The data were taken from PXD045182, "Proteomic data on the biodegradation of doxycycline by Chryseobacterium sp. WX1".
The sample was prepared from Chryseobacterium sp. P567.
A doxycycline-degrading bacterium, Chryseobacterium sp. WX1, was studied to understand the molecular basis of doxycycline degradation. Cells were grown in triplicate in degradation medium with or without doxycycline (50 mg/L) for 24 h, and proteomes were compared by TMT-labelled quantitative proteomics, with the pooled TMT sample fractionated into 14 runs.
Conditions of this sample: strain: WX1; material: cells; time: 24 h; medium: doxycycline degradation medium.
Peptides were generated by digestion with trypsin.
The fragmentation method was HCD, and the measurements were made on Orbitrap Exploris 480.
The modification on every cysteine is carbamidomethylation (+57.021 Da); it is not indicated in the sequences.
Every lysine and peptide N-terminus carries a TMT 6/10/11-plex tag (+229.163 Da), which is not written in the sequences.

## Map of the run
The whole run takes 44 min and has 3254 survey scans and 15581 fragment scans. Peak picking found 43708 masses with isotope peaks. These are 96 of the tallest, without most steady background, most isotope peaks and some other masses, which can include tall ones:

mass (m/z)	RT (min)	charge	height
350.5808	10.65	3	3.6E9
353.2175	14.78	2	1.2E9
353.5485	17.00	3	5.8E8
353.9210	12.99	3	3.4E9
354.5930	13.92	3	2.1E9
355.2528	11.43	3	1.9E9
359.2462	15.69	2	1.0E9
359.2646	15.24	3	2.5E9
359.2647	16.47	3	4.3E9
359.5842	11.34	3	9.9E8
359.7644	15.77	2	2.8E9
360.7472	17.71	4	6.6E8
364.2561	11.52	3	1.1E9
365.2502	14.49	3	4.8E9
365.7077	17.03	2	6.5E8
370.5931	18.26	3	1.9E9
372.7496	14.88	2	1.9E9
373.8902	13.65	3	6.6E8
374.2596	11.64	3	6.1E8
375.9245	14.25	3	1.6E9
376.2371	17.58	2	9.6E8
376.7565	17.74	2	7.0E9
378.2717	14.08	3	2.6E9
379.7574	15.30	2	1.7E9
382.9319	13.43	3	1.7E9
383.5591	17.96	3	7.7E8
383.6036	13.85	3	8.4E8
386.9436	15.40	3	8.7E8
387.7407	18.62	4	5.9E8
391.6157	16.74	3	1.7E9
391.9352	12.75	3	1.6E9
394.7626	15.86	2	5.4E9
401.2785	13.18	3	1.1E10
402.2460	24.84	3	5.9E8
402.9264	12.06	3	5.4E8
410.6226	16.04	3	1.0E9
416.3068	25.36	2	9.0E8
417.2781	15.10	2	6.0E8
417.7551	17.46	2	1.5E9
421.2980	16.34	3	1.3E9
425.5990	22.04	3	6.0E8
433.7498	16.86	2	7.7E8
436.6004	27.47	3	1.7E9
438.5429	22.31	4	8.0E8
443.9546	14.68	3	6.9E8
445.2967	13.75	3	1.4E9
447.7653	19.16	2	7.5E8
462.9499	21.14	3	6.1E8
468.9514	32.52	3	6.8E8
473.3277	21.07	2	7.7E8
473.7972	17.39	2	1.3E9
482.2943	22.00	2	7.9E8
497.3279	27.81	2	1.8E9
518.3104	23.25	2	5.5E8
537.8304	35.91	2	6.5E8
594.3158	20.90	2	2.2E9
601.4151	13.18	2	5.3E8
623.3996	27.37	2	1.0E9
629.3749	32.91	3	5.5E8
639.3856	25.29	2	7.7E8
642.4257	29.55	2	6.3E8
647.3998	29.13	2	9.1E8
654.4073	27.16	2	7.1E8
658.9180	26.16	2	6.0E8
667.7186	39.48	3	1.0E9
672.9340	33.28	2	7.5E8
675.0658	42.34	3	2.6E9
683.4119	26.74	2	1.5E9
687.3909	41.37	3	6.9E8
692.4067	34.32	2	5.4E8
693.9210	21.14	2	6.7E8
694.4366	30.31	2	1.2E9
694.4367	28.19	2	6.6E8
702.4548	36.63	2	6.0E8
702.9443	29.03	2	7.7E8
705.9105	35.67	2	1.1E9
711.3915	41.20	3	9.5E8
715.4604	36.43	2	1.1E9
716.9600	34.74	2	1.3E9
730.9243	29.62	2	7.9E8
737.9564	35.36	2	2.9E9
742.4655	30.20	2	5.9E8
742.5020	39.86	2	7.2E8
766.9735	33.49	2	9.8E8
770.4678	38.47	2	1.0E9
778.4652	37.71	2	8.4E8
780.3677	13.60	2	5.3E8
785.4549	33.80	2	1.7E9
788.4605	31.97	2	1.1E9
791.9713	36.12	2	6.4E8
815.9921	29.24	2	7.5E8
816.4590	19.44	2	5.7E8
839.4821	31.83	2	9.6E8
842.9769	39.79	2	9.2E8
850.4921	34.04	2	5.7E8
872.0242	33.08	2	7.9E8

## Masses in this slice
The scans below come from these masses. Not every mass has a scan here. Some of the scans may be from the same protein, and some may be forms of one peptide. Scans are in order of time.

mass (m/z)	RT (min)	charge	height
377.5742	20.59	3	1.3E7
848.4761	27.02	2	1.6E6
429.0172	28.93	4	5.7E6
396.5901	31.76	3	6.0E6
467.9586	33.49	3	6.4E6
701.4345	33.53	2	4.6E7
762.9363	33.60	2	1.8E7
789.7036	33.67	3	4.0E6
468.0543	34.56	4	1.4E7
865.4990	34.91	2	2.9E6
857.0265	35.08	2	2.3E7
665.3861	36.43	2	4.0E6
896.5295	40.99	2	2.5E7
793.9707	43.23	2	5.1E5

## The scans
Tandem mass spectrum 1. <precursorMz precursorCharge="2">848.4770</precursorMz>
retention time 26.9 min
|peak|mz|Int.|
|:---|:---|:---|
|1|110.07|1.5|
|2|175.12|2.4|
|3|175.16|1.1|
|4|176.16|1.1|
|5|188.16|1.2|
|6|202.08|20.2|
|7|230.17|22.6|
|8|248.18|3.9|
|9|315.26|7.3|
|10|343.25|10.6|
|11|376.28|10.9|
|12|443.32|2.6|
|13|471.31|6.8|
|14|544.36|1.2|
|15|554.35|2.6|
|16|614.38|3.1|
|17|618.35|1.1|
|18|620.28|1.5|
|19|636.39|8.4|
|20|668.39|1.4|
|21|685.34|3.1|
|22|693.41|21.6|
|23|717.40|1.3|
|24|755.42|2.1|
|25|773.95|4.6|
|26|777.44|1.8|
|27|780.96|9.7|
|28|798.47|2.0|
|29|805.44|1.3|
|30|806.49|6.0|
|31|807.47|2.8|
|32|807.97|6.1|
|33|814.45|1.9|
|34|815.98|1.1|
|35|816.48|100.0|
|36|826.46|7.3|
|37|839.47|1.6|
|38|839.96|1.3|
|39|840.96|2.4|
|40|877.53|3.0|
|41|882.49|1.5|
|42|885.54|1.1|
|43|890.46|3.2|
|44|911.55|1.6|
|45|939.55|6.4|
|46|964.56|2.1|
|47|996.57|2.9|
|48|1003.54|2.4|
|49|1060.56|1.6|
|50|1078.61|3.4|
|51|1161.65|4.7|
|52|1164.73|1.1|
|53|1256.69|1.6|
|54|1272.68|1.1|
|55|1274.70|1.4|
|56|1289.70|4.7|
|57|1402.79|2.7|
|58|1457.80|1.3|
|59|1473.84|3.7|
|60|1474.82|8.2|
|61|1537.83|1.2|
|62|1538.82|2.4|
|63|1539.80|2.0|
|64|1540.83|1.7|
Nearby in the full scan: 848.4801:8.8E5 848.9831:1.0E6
Proposed peptide: IQM(+15.99)NSAIGPYK
Probability correct: 99%
Assignments: 816.48 [p-64^2], 230.17 [whole tag], 693.41 [y(4)], 376.28 [y(1)], 343.25 [b(1)], 636.39 [y(3)], 315.26 [a(1)], 826.46 [b(6)-64], 471.31 [b(2)], 939.55 [b(7)-64], 806.49 [y(5)], 1161.65 [y(9)-64], 1289.70 [y(10)-64], 1078.61 [y(8)], 890.46 [b(6)], 877.53 [y(6)], 996.57 [b(8)-64], 443.32 [a(2)], 554.35 [b(3)-64], 1003.54 [b(7)], 964.56 [y(7)], 755.42 [b(5)-64], 1060.56 [b(8)], 1256.69 [b(10)-64], 839.47 [p-18^2], 668.39 [b(4)-64], 839.96 [p-17^2], 618.35 [b(3)]

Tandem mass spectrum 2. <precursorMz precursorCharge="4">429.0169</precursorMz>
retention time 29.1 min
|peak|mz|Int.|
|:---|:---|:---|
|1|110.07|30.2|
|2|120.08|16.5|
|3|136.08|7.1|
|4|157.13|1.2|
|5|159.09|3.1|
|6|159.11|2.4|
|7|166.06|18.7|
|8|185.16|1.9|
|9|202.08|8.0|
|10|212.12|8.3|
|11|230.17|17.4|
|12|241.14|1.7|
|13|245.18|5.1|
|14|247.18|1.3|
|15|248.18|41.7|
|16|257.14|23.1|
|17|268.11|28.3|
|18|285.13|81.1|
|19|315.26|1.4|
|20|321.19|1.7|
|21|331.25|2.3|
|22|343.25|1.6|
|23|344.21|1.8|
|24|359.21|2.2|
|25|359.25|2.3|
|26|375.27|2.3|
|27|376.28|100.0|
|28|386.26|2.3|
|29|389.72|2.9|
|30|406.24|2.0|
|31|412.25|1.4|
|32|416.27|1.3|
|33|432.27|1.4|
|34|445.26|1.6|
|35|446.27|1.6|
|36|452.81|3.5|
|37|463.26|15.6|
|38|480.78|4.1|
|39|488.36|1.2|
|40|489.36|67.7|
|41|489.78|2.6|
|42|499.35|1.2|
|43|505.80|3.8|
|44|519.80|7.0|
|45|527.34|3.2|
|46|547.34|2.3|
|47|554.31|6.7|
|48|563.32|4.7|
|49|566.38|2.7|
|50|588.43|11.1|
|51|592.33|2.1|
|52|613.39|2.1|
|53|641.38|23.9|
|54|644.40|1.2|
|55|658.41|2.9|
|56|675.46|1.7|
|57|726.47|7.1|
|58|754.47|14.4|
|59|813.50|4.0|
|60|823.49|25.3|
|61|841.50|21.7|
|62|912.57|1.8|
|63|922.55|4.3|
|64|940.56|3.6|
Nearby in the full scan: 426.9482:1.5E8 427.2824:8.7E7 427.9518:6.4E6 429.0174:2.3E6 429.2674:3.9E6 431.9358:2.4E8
Proposed peptide: FHPTVNLSVLK
Probability correct: 99%
Assignments: 376.28 [y(1)], 489.36 [y(2)], 110.07 [immonium H], 230.17 [whole tag], 120.08 [immonium F], 463.26 [b(6)^2], 588.43 [y(3)], 519.80 [b(7)^2], 554.31 [b(8)-18^2], 245.18 [y(2)^2], 563.32 [b(8)^2], 359.25 [y(1)-17], 386.26 [y(5)-17^2], 406.24 [b(5)^2], 675.46 [y(4)]

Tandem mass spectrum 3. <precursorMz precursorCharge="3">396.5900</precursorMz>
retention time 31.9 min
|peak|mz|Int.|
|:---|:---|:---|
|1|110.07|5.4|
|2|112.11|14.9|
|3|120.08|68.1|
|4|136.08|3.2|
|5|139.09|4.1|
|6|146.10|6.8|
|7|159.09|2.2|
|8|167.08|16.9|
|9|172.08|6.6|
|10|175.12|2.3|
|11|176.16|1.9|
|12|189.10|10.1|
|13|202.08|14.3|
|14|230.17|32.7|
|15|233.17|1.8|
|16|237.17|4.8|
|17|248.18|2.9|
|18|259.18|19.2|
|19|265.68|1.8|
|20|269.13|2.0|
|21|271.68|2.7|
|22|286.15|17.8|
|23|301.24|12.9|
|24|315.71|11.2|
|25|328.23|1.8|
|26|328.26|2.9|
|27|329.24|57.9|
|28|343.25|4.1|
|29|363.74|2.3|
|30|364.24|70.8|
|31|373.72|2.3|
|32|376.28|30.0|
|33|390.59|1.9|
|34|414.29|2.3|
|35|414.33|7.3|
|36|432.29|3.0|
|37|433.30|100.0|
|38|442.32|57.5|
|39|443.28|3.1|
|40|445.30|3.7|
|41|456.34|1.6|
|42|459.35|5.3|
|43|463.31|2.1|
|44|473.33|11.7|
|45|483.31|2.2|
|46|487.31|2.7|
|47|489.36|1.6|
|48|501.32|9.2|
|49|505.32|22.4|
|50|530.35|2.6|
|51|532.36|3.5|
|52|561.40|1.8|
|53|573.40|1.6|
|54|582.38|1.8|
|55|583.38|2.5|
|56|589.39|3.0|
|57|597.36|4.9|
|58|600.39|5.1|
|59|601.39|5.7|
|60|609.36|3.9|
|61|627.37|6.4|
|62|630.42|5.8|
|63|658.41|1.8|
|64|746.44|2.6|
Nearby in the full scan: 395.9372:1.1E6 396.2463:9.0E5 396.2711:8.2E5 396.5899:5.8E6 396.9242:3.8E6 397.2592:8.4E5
Proposed peptide: VLFS(-18.01)PGK
Probability correct: 90%
Assignments: 433.30 [y(2)], 120.08 [immonium F], 329.24 [b(1)], 442.32 [b(2)], 230.17 [whole tag], 376.28 [y(1)], 167.08 [internal S(-18.01)P], 301.24 [a(1)], 414.33 [a(2)], 630.42 [a(4)], 139.09 [internal S(-18.01)P-28], 589.39 [b(3)], 530.35 [y(3)], 746.44 [y(5)], 373.72 [y(5)^2], 390.59 [p-18^3], 561.40 [a(3)], 265.68 [y(3)^2], 658.41 [b(4)]

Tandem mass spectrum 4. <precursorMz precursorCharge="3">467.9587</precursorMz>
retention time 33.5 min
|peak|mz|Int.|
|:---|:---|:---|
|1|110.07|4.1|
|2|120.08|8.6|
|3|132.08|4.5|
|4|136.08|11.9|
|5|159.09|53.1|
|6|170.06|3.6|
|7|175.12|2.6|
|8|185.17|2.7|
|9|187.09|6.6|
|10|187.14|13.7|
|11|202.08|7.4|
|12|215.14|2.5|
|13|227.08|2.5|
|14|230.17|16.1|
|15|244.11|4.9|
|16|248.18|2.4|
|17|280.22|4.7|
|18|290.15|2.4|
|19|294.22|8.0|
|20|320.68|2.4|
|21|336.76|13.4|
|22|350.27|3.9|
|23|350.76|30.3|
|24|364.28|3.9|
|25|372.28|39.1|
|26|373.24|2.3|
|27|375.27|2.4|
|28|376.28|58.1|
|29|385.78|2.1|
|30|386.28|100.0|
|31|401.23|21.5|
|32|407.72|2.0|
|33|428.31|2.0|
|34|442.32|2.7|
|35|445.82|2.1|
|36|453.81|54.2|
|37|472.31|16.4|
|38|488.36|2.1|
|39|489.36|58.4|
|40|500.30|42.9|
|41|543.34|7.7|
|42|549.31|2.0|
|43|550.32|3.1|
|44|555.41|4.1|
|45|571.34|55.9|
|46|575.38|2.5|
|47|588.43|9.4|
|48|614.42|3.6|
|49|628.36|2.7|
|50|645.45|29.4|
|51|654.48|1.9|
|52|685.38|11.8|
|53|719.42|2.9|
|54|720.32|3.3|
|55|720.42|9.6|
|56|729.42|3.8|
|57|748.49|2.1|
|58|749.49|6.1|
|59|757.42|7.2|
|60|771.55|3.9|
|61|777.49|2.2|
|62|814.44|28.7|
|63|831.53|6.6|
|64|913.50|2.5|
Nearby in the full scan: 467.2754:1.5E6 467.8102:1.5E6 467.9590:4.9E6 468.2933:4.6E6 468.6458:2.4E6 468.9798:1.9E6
Proposed peptide: GNVAWGVIK
Probability correct: 99%
Assignments: 489.36 [y(2)], 376.28 [y(1)], 571.34 [b(4)], 159.09 [immonium W], 500.30 [b(3)], 645.45 [y(4)], 814.44 [b(6)], 401.23 [b(2)], 472.31 [a(3)], 230.17 [whole tag], 588.43 [y(3)], 543.34 [a(4)], 757.42 [b(5)], 831.53 [y(5)], 244.11 [internal WG], 729.42 [a(5)], 913.50 [b(7)], 373.24 [a(2)]

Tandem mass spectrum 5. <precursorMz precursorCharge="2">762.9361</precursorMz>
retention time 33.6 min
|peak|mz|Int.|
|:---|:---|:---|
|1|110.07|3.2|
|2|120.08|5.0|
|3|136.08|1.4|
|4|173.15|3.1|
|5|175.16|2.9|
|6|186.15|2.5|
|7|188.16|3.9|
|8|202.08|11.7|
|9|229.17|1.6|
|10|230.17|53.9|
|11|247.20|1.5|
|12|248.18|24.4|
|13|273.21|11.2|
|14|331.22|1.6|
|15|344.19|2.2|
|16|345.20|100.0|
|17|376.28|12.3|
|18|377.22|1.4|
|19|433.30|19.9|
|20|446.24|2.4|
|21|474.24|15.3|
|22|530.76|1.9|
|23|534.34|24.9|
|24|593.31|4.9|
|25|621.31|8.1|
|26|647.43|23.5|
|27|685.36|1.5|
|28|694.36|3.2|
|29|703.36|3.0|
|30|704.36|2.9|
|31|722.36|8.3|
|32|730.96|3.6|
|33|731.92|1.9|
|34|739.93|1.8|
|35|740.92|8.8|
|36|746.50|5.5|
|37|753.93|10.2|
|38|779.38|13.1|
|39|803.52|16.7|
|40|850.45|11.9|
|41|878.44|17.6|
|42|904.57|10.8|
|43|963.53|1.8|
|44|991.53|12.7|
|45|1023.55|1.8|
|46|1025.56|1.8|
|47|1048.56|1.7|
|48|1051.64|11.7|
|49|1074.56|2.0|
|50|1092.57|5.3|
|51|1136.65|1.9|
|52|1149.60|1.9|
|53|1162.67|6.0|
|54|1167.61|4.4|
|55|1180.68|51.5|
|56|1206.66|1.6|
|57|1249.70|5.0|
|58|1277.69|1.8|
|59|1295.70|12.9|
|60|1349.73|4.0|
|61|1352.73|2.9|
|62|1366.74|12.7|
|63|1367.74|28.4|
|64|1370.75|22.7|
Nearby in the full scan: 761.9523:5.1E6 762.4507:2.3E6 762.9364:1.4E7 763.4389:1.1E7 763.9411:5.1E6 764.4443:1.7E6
Proposed peptide: N(+0.98)EFTGVLTGK
Probability correct: 99%
Assignments: 345.20 [b(1)], 230.17 [whole tag], 1180.68 [y(9)], 534.34 [y(3)], 647.43 [y(4)], 433.30 [y(2)], 878.44 [b(6)], 803.52 [y(6)], 474.24 [b(2)], 779.38 [b(5)], 991.53 [b(7)], 376.28 [y(1)], 850.45 [a(6)], 1051.64 [y(8)], 904.57 [y(7)], 753.93 [p-18^2], 722.36 [b(4)], 621.31 [b(3)], 1162.67 [y(9)-18], 746.50 [y(5)], 1092.57 [b(8)], 120.08 [immonium F], 593.31 [a(3)], 694.36 [a(4)], 446.24 [a(2)], 1074.56 [b(8)-18], 1149.60 [b(9)], 963.53 [a(7)]

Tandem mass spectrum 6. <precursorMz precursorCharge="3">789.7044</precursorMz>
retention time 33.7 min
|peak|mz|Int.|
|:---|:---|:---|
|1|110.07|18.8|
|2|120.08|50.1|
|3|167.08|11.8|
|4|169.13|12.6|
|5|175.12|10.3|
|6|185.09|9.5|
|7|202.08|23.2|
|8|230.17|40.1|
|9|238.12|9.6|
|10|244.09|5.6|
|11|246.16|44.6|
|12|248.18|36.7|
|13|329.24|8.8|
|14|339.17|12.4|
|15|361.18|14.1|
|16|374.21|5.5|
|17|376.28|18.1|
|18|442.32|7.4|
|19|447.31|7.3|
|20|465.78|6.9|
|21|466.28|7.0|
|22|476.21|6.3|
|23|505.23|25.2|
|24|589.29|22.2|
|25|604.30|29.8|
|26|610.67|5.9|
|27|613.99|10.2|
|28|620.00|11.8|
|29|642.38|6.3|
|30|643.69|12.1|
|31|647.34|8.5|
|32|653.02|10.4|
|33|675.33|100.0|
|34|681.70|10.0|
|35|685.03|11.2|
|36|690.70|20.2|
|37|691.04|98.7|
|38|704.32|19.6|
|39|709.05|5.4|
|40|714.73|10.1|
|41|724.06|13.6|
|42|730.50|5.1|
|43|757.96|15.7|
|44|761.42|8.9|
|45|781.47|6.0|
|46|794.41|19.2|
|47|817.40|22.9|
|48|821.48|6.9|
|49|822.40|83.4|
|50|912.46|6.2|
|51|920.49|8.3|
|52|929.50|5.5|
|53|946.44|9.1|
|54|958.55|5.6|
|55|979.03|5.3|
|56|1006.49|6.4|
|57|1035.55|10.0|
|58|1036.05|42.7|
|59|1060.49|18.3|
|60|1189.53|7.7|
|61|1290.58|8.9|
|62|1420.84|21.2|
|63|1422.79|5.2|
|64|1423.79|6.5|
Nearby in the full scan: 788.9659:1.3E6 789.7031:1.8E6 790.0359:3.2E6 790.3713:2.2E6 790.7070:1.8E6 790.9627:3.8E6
Proposed peptide: CDVAFPSATQ(+0.98)NELDLDDAR
Probability correct: 90%
Other contenders: CDVAFPSATQN(+0.98)ELDLDDAR 5%
Assignments, assuming the first: 675.33 [b(4)], 822.40 [b(5)], 120.08 [immonium F], 246.16 [y(2)], 230.17 [whole tag], 604.30 [b(3)], 505.23 [b(2)], 817.40 [y(7)], 589.29 [y(5)], 704.32 [y(6)], 794.41 [a(5)], 1060.49 [y(9)], 361.18 [y(3)], 167.08 [internal PS-18], 175.12 [y(1)], 185.09 [internal PS], 946.44 [y(8)], 1290.58 [y(11)], 647.34 [a(4)], 1189.53 [y(10)], 1006.49 [b(7)], 476.21 [y(4)], 244.09 [internal Q(+0.98)N]

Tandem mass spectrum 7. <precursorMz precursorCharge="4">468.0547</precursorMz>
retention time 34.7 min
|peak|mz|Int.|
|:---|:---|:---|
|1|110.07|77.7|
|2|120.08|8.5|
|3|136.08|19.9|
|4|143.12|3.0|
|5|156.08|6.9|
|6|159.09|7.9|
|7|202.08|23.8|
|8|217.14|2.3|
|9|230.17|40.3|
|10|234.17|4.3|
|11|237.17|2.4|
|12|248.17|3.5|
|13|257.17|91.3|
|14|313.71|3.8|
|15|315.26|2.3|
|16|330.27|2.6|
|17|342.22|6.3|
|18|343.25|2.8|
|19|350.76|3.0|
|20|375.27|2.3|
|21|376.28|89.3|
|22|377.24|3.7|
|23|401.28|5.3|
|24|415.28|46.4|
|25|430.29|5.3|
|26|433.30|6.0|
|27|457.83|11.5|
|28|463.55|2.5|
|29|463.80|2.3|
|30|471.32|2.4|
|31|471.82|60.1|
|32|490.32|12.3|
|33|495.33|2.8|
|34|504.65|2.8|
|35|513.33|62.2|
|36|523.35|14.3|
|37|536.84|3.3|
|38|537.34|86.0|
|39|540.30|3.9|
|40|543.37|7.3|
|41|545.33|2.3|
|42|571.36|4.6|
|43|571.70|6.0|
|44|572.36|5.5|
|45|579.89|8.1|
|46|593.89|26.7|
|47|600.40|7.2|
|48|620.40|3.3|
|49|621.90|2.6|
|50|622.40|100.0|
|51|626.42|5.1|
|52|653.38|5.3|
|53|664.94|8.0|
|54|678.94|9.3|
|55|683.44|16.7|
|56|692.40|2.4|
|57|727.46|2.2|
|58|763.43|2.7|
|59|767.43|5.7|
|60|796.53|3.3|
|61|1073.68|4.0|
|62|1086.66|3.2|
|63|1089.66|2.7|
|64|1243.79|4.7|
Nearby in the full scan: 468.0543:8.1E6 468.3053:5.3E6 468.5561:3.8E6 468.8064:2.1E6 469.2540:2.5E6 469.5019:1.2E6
Proposed peptide: LKEIMIGIHK
Probability correct: 99%
Assignments: 622.40 [b(7)^2], 257.17 [y(2)^2], 376.28 [y(1)], 537.34 [b(5)^2], 110.07 [immonium H], 513.33 [y(2)], 471.82 [b(4)^2], 415.28 [b(3)^2], 230.17 [whole tag], 593.89 [b(6)^2], 683.44 [y(4)], 678.94 [b(8)^2], 342.22 [y(4)^2], 626.42 [y(3)], 1243.79 [b(7)], 1073.68 [b(5)], 313.71 [y(3)^2], 796.53 [y(5)], 350.76 [b(2)^2], 343.25 [b(1)], 495.33 [y(2)-18], 463.55 [p-18^4], 315.26 [a(1)], 463.80 [p-17^4]

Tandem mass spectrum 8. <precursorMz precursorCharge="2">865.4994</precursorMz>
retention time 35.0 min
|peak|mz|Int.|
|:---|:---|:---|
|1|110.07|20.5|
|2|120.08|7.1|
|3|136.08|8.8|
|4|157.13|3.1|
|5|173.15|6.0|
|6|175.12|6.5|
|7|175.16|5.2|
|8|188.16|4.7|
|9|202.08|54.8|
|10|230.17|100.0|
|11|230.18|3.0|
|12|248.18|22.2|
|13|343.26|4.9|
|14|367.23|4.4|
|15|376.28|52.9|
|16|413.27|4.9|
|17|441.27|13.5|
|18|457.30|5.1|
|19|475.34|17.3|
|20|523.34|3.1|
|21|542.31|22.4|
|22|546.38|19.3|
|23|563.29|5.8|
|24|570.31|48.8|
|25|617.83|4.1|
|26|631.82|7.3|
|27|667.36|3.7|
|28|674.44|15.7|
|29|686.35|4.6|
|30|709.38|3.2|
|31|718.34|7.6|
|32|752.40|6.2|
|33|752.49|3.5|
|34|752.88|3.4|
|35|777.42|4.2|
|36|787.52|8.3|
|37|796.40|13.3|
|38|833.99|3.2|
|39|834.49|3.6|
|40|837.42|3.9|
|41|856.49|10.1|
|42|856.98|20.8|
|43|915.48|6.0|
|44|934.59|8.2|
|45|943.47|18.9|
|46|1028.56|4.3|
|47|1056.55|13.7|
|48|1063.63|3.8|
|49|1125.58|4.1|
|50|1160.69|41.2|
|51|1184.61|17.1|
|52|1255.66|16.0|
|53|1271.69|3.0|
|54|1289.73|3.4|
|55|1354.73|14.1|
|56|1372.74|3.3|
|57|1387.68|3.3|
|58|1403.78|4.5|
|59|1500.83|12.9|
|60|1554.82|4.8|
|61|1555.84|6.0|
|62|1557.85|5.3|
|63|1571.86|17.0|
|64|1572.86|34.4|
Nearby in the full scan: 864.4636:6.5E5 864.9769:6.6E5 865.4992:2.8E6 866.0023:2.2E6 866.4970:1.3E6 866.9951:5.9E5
Proposed peptide: PNEPEFLQAVK
Probability correct: 99%
Assignments: 230.17 [whole tag], 376.28 [y(1)], 570.31 [b(3)], 1160.69 [y(8)], 542.31 [a(3)], 856.98 [p-17^2], 546.38 [y(3)], 943.47 [b(6)], 475.34 [y(2)], 1184.61 [b(8)], 1255.66 [b(9)], 674.44 [y(4)], 1354.73 [b(10)], 1056.55 [b(7)], 441.27 [b(2)], 796.40 [b(5)], 856.49 [p-18^2], 787.52 [y(5)], 934.59 [y(6)], 120.08 [immonium F], 915.48 [a(6)], 413.27 [a(2)], 686.35 [internal PEFLQA], 1403.78 [y(10)], 1028.56 [a(7)], 1063.63 [y(7)], 667.36 [b(4)], 1289.73 [y(9)]

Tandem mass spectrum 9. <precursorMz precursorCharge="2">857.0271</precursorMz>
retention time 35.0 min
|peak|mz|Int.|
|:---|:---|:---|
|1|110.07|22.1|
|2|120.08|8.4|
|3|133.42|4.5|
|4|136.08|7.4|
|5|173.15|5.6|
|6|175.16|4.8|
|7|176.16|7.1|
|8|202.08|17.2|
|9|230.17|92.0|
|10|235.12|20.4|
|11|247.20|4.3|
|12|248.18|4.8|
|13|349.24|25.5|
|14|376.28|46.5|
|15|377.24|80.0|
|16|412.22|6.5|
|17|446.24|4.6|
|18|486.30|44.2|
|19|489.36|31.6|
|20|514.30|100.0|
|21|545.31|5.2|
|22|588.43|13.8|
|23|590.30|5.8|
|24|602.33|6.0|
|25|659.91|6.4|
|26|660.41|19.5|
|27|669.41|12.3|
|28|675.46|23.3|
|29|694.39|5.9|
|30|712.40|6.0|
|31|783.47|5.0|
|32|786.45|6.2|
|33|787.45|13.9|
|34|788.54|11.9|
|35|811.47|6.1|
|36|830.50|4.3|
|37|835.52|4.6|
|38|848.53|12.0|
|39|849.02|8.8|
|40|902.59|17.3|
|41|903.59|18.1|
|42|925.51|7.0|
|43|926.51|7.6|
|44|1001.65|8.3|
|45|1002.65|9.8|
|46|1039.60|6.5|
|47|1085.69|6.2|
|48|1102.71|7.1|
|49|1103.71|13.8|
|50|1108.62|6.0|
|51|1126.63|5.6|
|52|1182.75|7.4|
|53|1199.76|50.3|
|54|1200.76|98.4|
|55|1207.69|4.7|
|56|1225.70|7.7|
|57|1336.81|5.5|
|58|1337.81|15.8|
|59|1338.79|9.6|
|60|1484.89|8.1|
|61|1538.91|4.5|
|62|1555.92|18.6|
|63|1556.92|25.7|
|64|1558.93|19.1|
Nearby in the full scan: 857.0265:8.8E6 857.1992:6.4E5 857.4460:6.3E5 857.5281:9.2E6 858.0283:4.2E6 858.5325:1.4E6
The same neutral mass as scan 2, at another charge, but 6 min later. Shared peaks include that scan's y(1), y(2), y(3) and y(4).
Proposed peptide: FHPTVNLSVLK
Probability correct: 99%
Assignments: 514.30 [b(2)], 230.17 [whole tag], 377.24 [b(1)], 1199.76 [y(9)], 376.28 [y(1)], 486.30 [a(2)], 489.36 [y(2)], 349.24 [a(1)], 675.46 [y(4)], 110.07 [immonium H], 235.12 [internal HP], 903.59 [y(6) isotope], 902.59 [y(6)], 588.43 [y(3)], 788.54 [y(5)], 1002.65 [y(7) isotope], 120.08 [immonium F], 1001.65 [y(7)], 926.51 [b(6) isotope], 1102.71 [y(8)], 925.51 [b(6)], 412.22 [internal PTVN], 659.91 [y(10)-18^2], 811.47 [b(5)], 712.40 [b(4)], 694.39 [b(4)-18], 1336.81 [y(10)], 783.47 [a(5)]

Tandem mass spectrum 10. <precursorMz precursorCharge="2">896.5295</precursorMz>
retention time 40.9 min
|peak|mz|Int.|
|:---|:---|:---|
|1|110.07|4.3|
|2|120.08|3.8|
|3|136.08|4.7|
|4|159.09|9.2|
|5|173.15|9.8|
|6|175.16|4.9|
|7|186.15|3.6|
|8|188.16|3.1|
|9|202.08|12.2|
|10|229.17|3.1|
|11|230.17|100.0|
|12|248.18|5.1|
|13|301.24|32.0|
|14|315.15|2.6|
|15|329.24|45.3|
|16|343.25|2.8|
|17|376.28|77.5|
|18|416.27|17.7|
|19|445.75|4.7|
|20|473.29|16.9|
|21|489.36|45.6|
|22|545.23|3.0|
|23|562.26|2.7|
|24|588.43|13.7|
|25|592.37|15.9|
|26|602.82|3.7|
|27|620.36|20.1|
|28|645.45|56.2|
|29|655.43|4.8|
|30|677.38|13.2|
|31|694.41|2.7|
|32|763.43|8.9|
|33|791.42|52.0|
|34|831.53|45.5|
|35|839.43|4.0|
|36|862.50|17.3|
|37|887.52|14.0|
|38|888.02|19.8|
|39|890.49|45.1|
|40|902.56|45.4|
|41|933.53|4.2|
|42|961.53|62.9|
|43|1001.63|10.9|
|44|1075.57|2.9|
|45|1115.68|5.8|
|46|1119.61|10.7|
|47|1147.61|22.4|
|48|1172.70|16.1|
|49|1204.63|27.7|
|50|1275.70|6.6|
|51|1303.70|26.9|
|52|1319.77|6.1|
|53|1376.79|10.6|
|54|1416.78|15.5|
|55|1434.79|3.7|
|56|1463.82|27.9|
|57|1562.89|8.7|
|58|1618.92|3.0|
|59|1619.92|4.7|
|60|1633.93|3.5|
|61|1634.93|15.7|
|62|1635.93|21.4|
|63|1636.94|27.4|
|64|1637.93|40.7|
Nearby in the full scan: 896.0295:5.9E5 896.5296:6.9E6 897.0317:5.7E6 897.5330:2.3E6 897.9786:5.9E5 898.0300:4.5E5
Relative to scan 4, the neutral mass is about 390.19 Da heavier. Shared peaks include that scan's y(1), y(2), y(3), y(4) and y(5). Moved by the same mass: scan 4's b(2) to 791.42 (b(6) here), b(3) to 890.49 (b(7) here), b(4) to 961.53 (b(8) here), b(5) to 1147.61 (b(9) here), b(6) to 1204.63 (b(10) here).
Proposed peptide: VSGFGNVAWGVIK
Probability correct: 99%
Assignments: 230.17 [whole tag], 376.28 [y(1)], 961.53 [b(8)], 645.45 [y(4)], 791.42 [b(6)], 489.36 [y(2)], 831.53 [y(5)], 902.56 [y(6)], 329.24 [b(1)], 890.49 [b(7)], 301.24 [a(1)], 1463.82 [y(12)], 1204.63 [b(10)], 1303.70 [b(11)], 1147.61 [b(9)], 620.36 [b(4)], 888.02 [p-17^2], 416.27 [b(2)], 862.50 [a(7)], 473.29 [b(3)], 1172.70 [y(9)], 592.37 [a(4)], 1416.78 [b(12)], 887.52 [p-18^2], 588.43 [y(3)], 677.38 [b(5)], 1001.63 [y(7)], 1119.61 [a(9)], 1376.79 [y(11)], 159.09 [immonium W], 763.43 [a(6)], 1275.70 [a(11)], 1319.77 [y(10)], 1115.68 [y(8)], 933.53 [a(8)], 120.08 [immonium F], 315.15 [internal AWG]

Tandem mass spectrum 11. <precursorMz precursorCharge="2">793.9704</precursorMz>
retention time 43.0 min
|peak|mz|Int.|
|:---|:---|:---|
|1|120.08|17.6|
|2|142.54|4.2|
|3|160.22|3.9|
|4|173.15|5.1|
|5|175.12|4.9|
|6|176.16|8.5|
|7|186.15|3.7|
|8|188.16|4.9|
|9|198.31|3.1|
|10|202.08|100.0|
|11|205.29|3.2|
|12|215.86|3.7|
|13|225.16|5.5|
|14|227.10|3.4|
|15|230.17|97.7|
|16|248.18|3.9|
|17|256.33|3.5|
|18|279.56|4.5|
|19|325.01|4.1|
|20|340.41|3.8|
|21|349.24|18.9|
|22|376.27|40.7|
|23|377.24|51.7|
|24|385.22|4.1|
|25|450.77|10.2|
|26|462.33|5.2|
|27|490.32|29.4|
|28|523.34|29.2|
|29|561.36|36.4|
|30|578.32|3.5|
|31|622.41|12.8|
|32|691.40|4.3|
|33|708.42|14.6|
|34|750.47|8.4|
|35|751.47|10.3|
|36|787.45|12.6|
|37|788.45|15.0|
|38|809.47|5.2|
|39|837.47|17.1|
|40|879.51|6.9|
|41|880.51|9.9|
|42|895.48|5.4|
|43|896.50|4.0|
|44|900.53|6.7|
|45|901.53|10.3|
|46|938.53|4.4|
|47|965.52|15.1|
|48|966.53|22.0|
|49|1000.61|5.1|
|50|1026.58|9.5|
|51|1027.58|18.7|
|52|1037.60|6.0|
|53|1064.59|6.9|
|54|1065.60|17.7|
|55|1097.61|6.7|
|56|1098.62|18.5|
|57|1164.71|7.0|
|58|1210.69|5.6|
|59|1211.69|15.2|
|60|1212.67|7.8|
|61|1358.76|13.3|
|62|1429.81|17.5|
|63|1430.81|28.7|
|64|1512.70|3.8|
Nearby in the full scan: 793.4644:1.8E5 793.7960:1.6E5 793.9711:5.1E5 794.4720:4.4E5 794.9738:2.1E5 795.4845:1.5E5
Proposed peptide: FLAFEQVFK
Probability correct: 99%
Assignments: 230.17 [whole tag], 377.24 [b(1)], 376.27 [y(1)], 561.36 [b(3)], 490.32 [b(2)], 523.34 [y(2)], 349.24 [a(1)], 120.08 [immonium F], 837.47 [b(5)], 965.52 [b(6)], 708.42 [b(4)], 622.41 [y(3)], 1026.58 [y(6)], 750.47 [y(4)], 1064.59 [b(7)], 879.51 [y(5)], 1097.61 [y(7)], 1210.69 [y(8)], 809.47 [a(5)], 462.33 [a(2)]

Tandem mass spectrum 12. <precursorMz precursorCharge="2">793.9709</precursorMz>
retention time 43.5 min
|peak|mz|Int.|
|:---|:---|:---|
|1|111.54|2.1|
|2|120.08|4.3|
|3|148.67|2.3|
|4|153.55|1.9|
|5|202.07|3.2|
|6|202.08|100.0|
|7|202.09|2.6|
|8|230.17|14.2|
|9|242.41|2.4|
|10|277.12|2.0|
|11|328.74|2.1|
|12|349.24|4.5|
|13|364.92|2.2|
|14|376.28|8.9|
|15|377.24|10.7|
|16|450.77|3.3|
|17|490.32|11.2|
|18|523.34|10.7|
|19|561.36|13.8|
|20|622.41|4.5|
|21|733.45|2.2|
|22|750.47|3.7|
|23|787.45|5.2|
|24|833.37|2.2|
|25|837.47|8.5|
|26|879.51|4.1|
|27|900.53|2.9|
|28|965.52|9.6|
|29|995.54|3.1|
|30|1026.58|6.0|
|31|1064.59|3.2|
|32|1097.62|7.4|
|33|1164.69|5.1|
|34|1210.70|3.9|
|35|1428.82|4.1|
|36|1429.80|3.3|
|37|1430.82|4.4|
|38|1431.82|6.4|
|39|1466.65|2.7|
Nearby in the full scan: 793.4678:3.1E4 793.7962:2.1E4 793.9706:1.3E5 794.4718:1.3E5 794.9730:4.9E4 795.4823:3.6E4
Same precursor as scan 11. Recurring here: that scan's y(1), y(2), y(3), y(4), y(5), y(6), y(7) and y(8).
Proposed peptide: FLAFEQVFK
Probability correct: 99%
Assignments: 230.17 [whole tag], 561.36 [b(3)], 490.32 [b(2)], 523.34 [y(2)], 377.24 [b(1)], 965.52 [b(6)], 376.28 [y(1)], 837.47 [b(5)], 1097.62 [y(7)], 1026.58 [y(6)], 349.24 [a(1)], 622.41 [y(3)], 120.08 [immonium F], 879.51 [y(5)], 1210.70 [y(8)], 750.47 [y(4)], 1064.59 [b(7)]

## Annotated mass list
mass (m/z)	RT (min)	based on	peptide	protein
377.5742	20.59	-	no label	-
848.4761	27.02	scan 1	IQM(+15.99)NSAIGPYK	Glutamate dehydrogenase (A0A411DRP5)
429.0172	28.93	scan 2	FHPTVNLSVLK	Glutamate dehydrogenase (A0A411DRP5)
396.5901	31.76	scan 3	VLFS(-18.01)PGK	Glutamate dehydrogenase (A0A411DRP5)
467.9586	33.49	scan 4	GNVAWGVIK	Glutamate dehydrogenase (A0A411DRP5)
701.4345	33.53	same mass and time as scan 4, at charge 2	GNVAWGVIK	Glutamate dehydrogenase (A0A411DRP5)
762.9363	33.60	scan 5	N(+0.98)EFTGVLTGK	Glutamate dehydrogenase (A0A411DRP5)
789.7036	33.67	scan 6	CDVAFPSATQ(+0.98)NELDLDDAR (site uncertain)	Glutamate dehydrogenase (A0A411DRP5)
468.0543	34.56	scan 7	LKEIMIGIHK	Glutamate dehydrogenase (A0A411DRP5)
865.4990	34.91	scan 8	PNEPEFLQAVK	Glutamate dehydrogenase (A0A411DRP5)
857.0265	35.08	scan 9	FHPTVNLSVLK	Glutamate dehydrogenase (A0A411DRP5)
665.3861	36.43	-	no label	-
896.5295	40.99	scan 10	VSGFGNVAWGVIK	Glutamate dehydrogenase (A0A411DRP5)
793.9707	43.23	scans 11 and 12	FLAFEQVFK	Glutamate dehydrogenase (A0A411DRP5)

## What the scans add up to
- Scans 1, 2, 3, 4, 5, 6, 7, 8, 9, 10, 11 and 12: 10 peptides of Glutamate dehydrogenase (EU348_18330, A0A411DRP5, Chryseobacterium indologenes). These scans cover residues 22-32, 85-95, 100-119, 191-200, 240-252, 319-337, 368-374 and 406-415 of its 452 residues.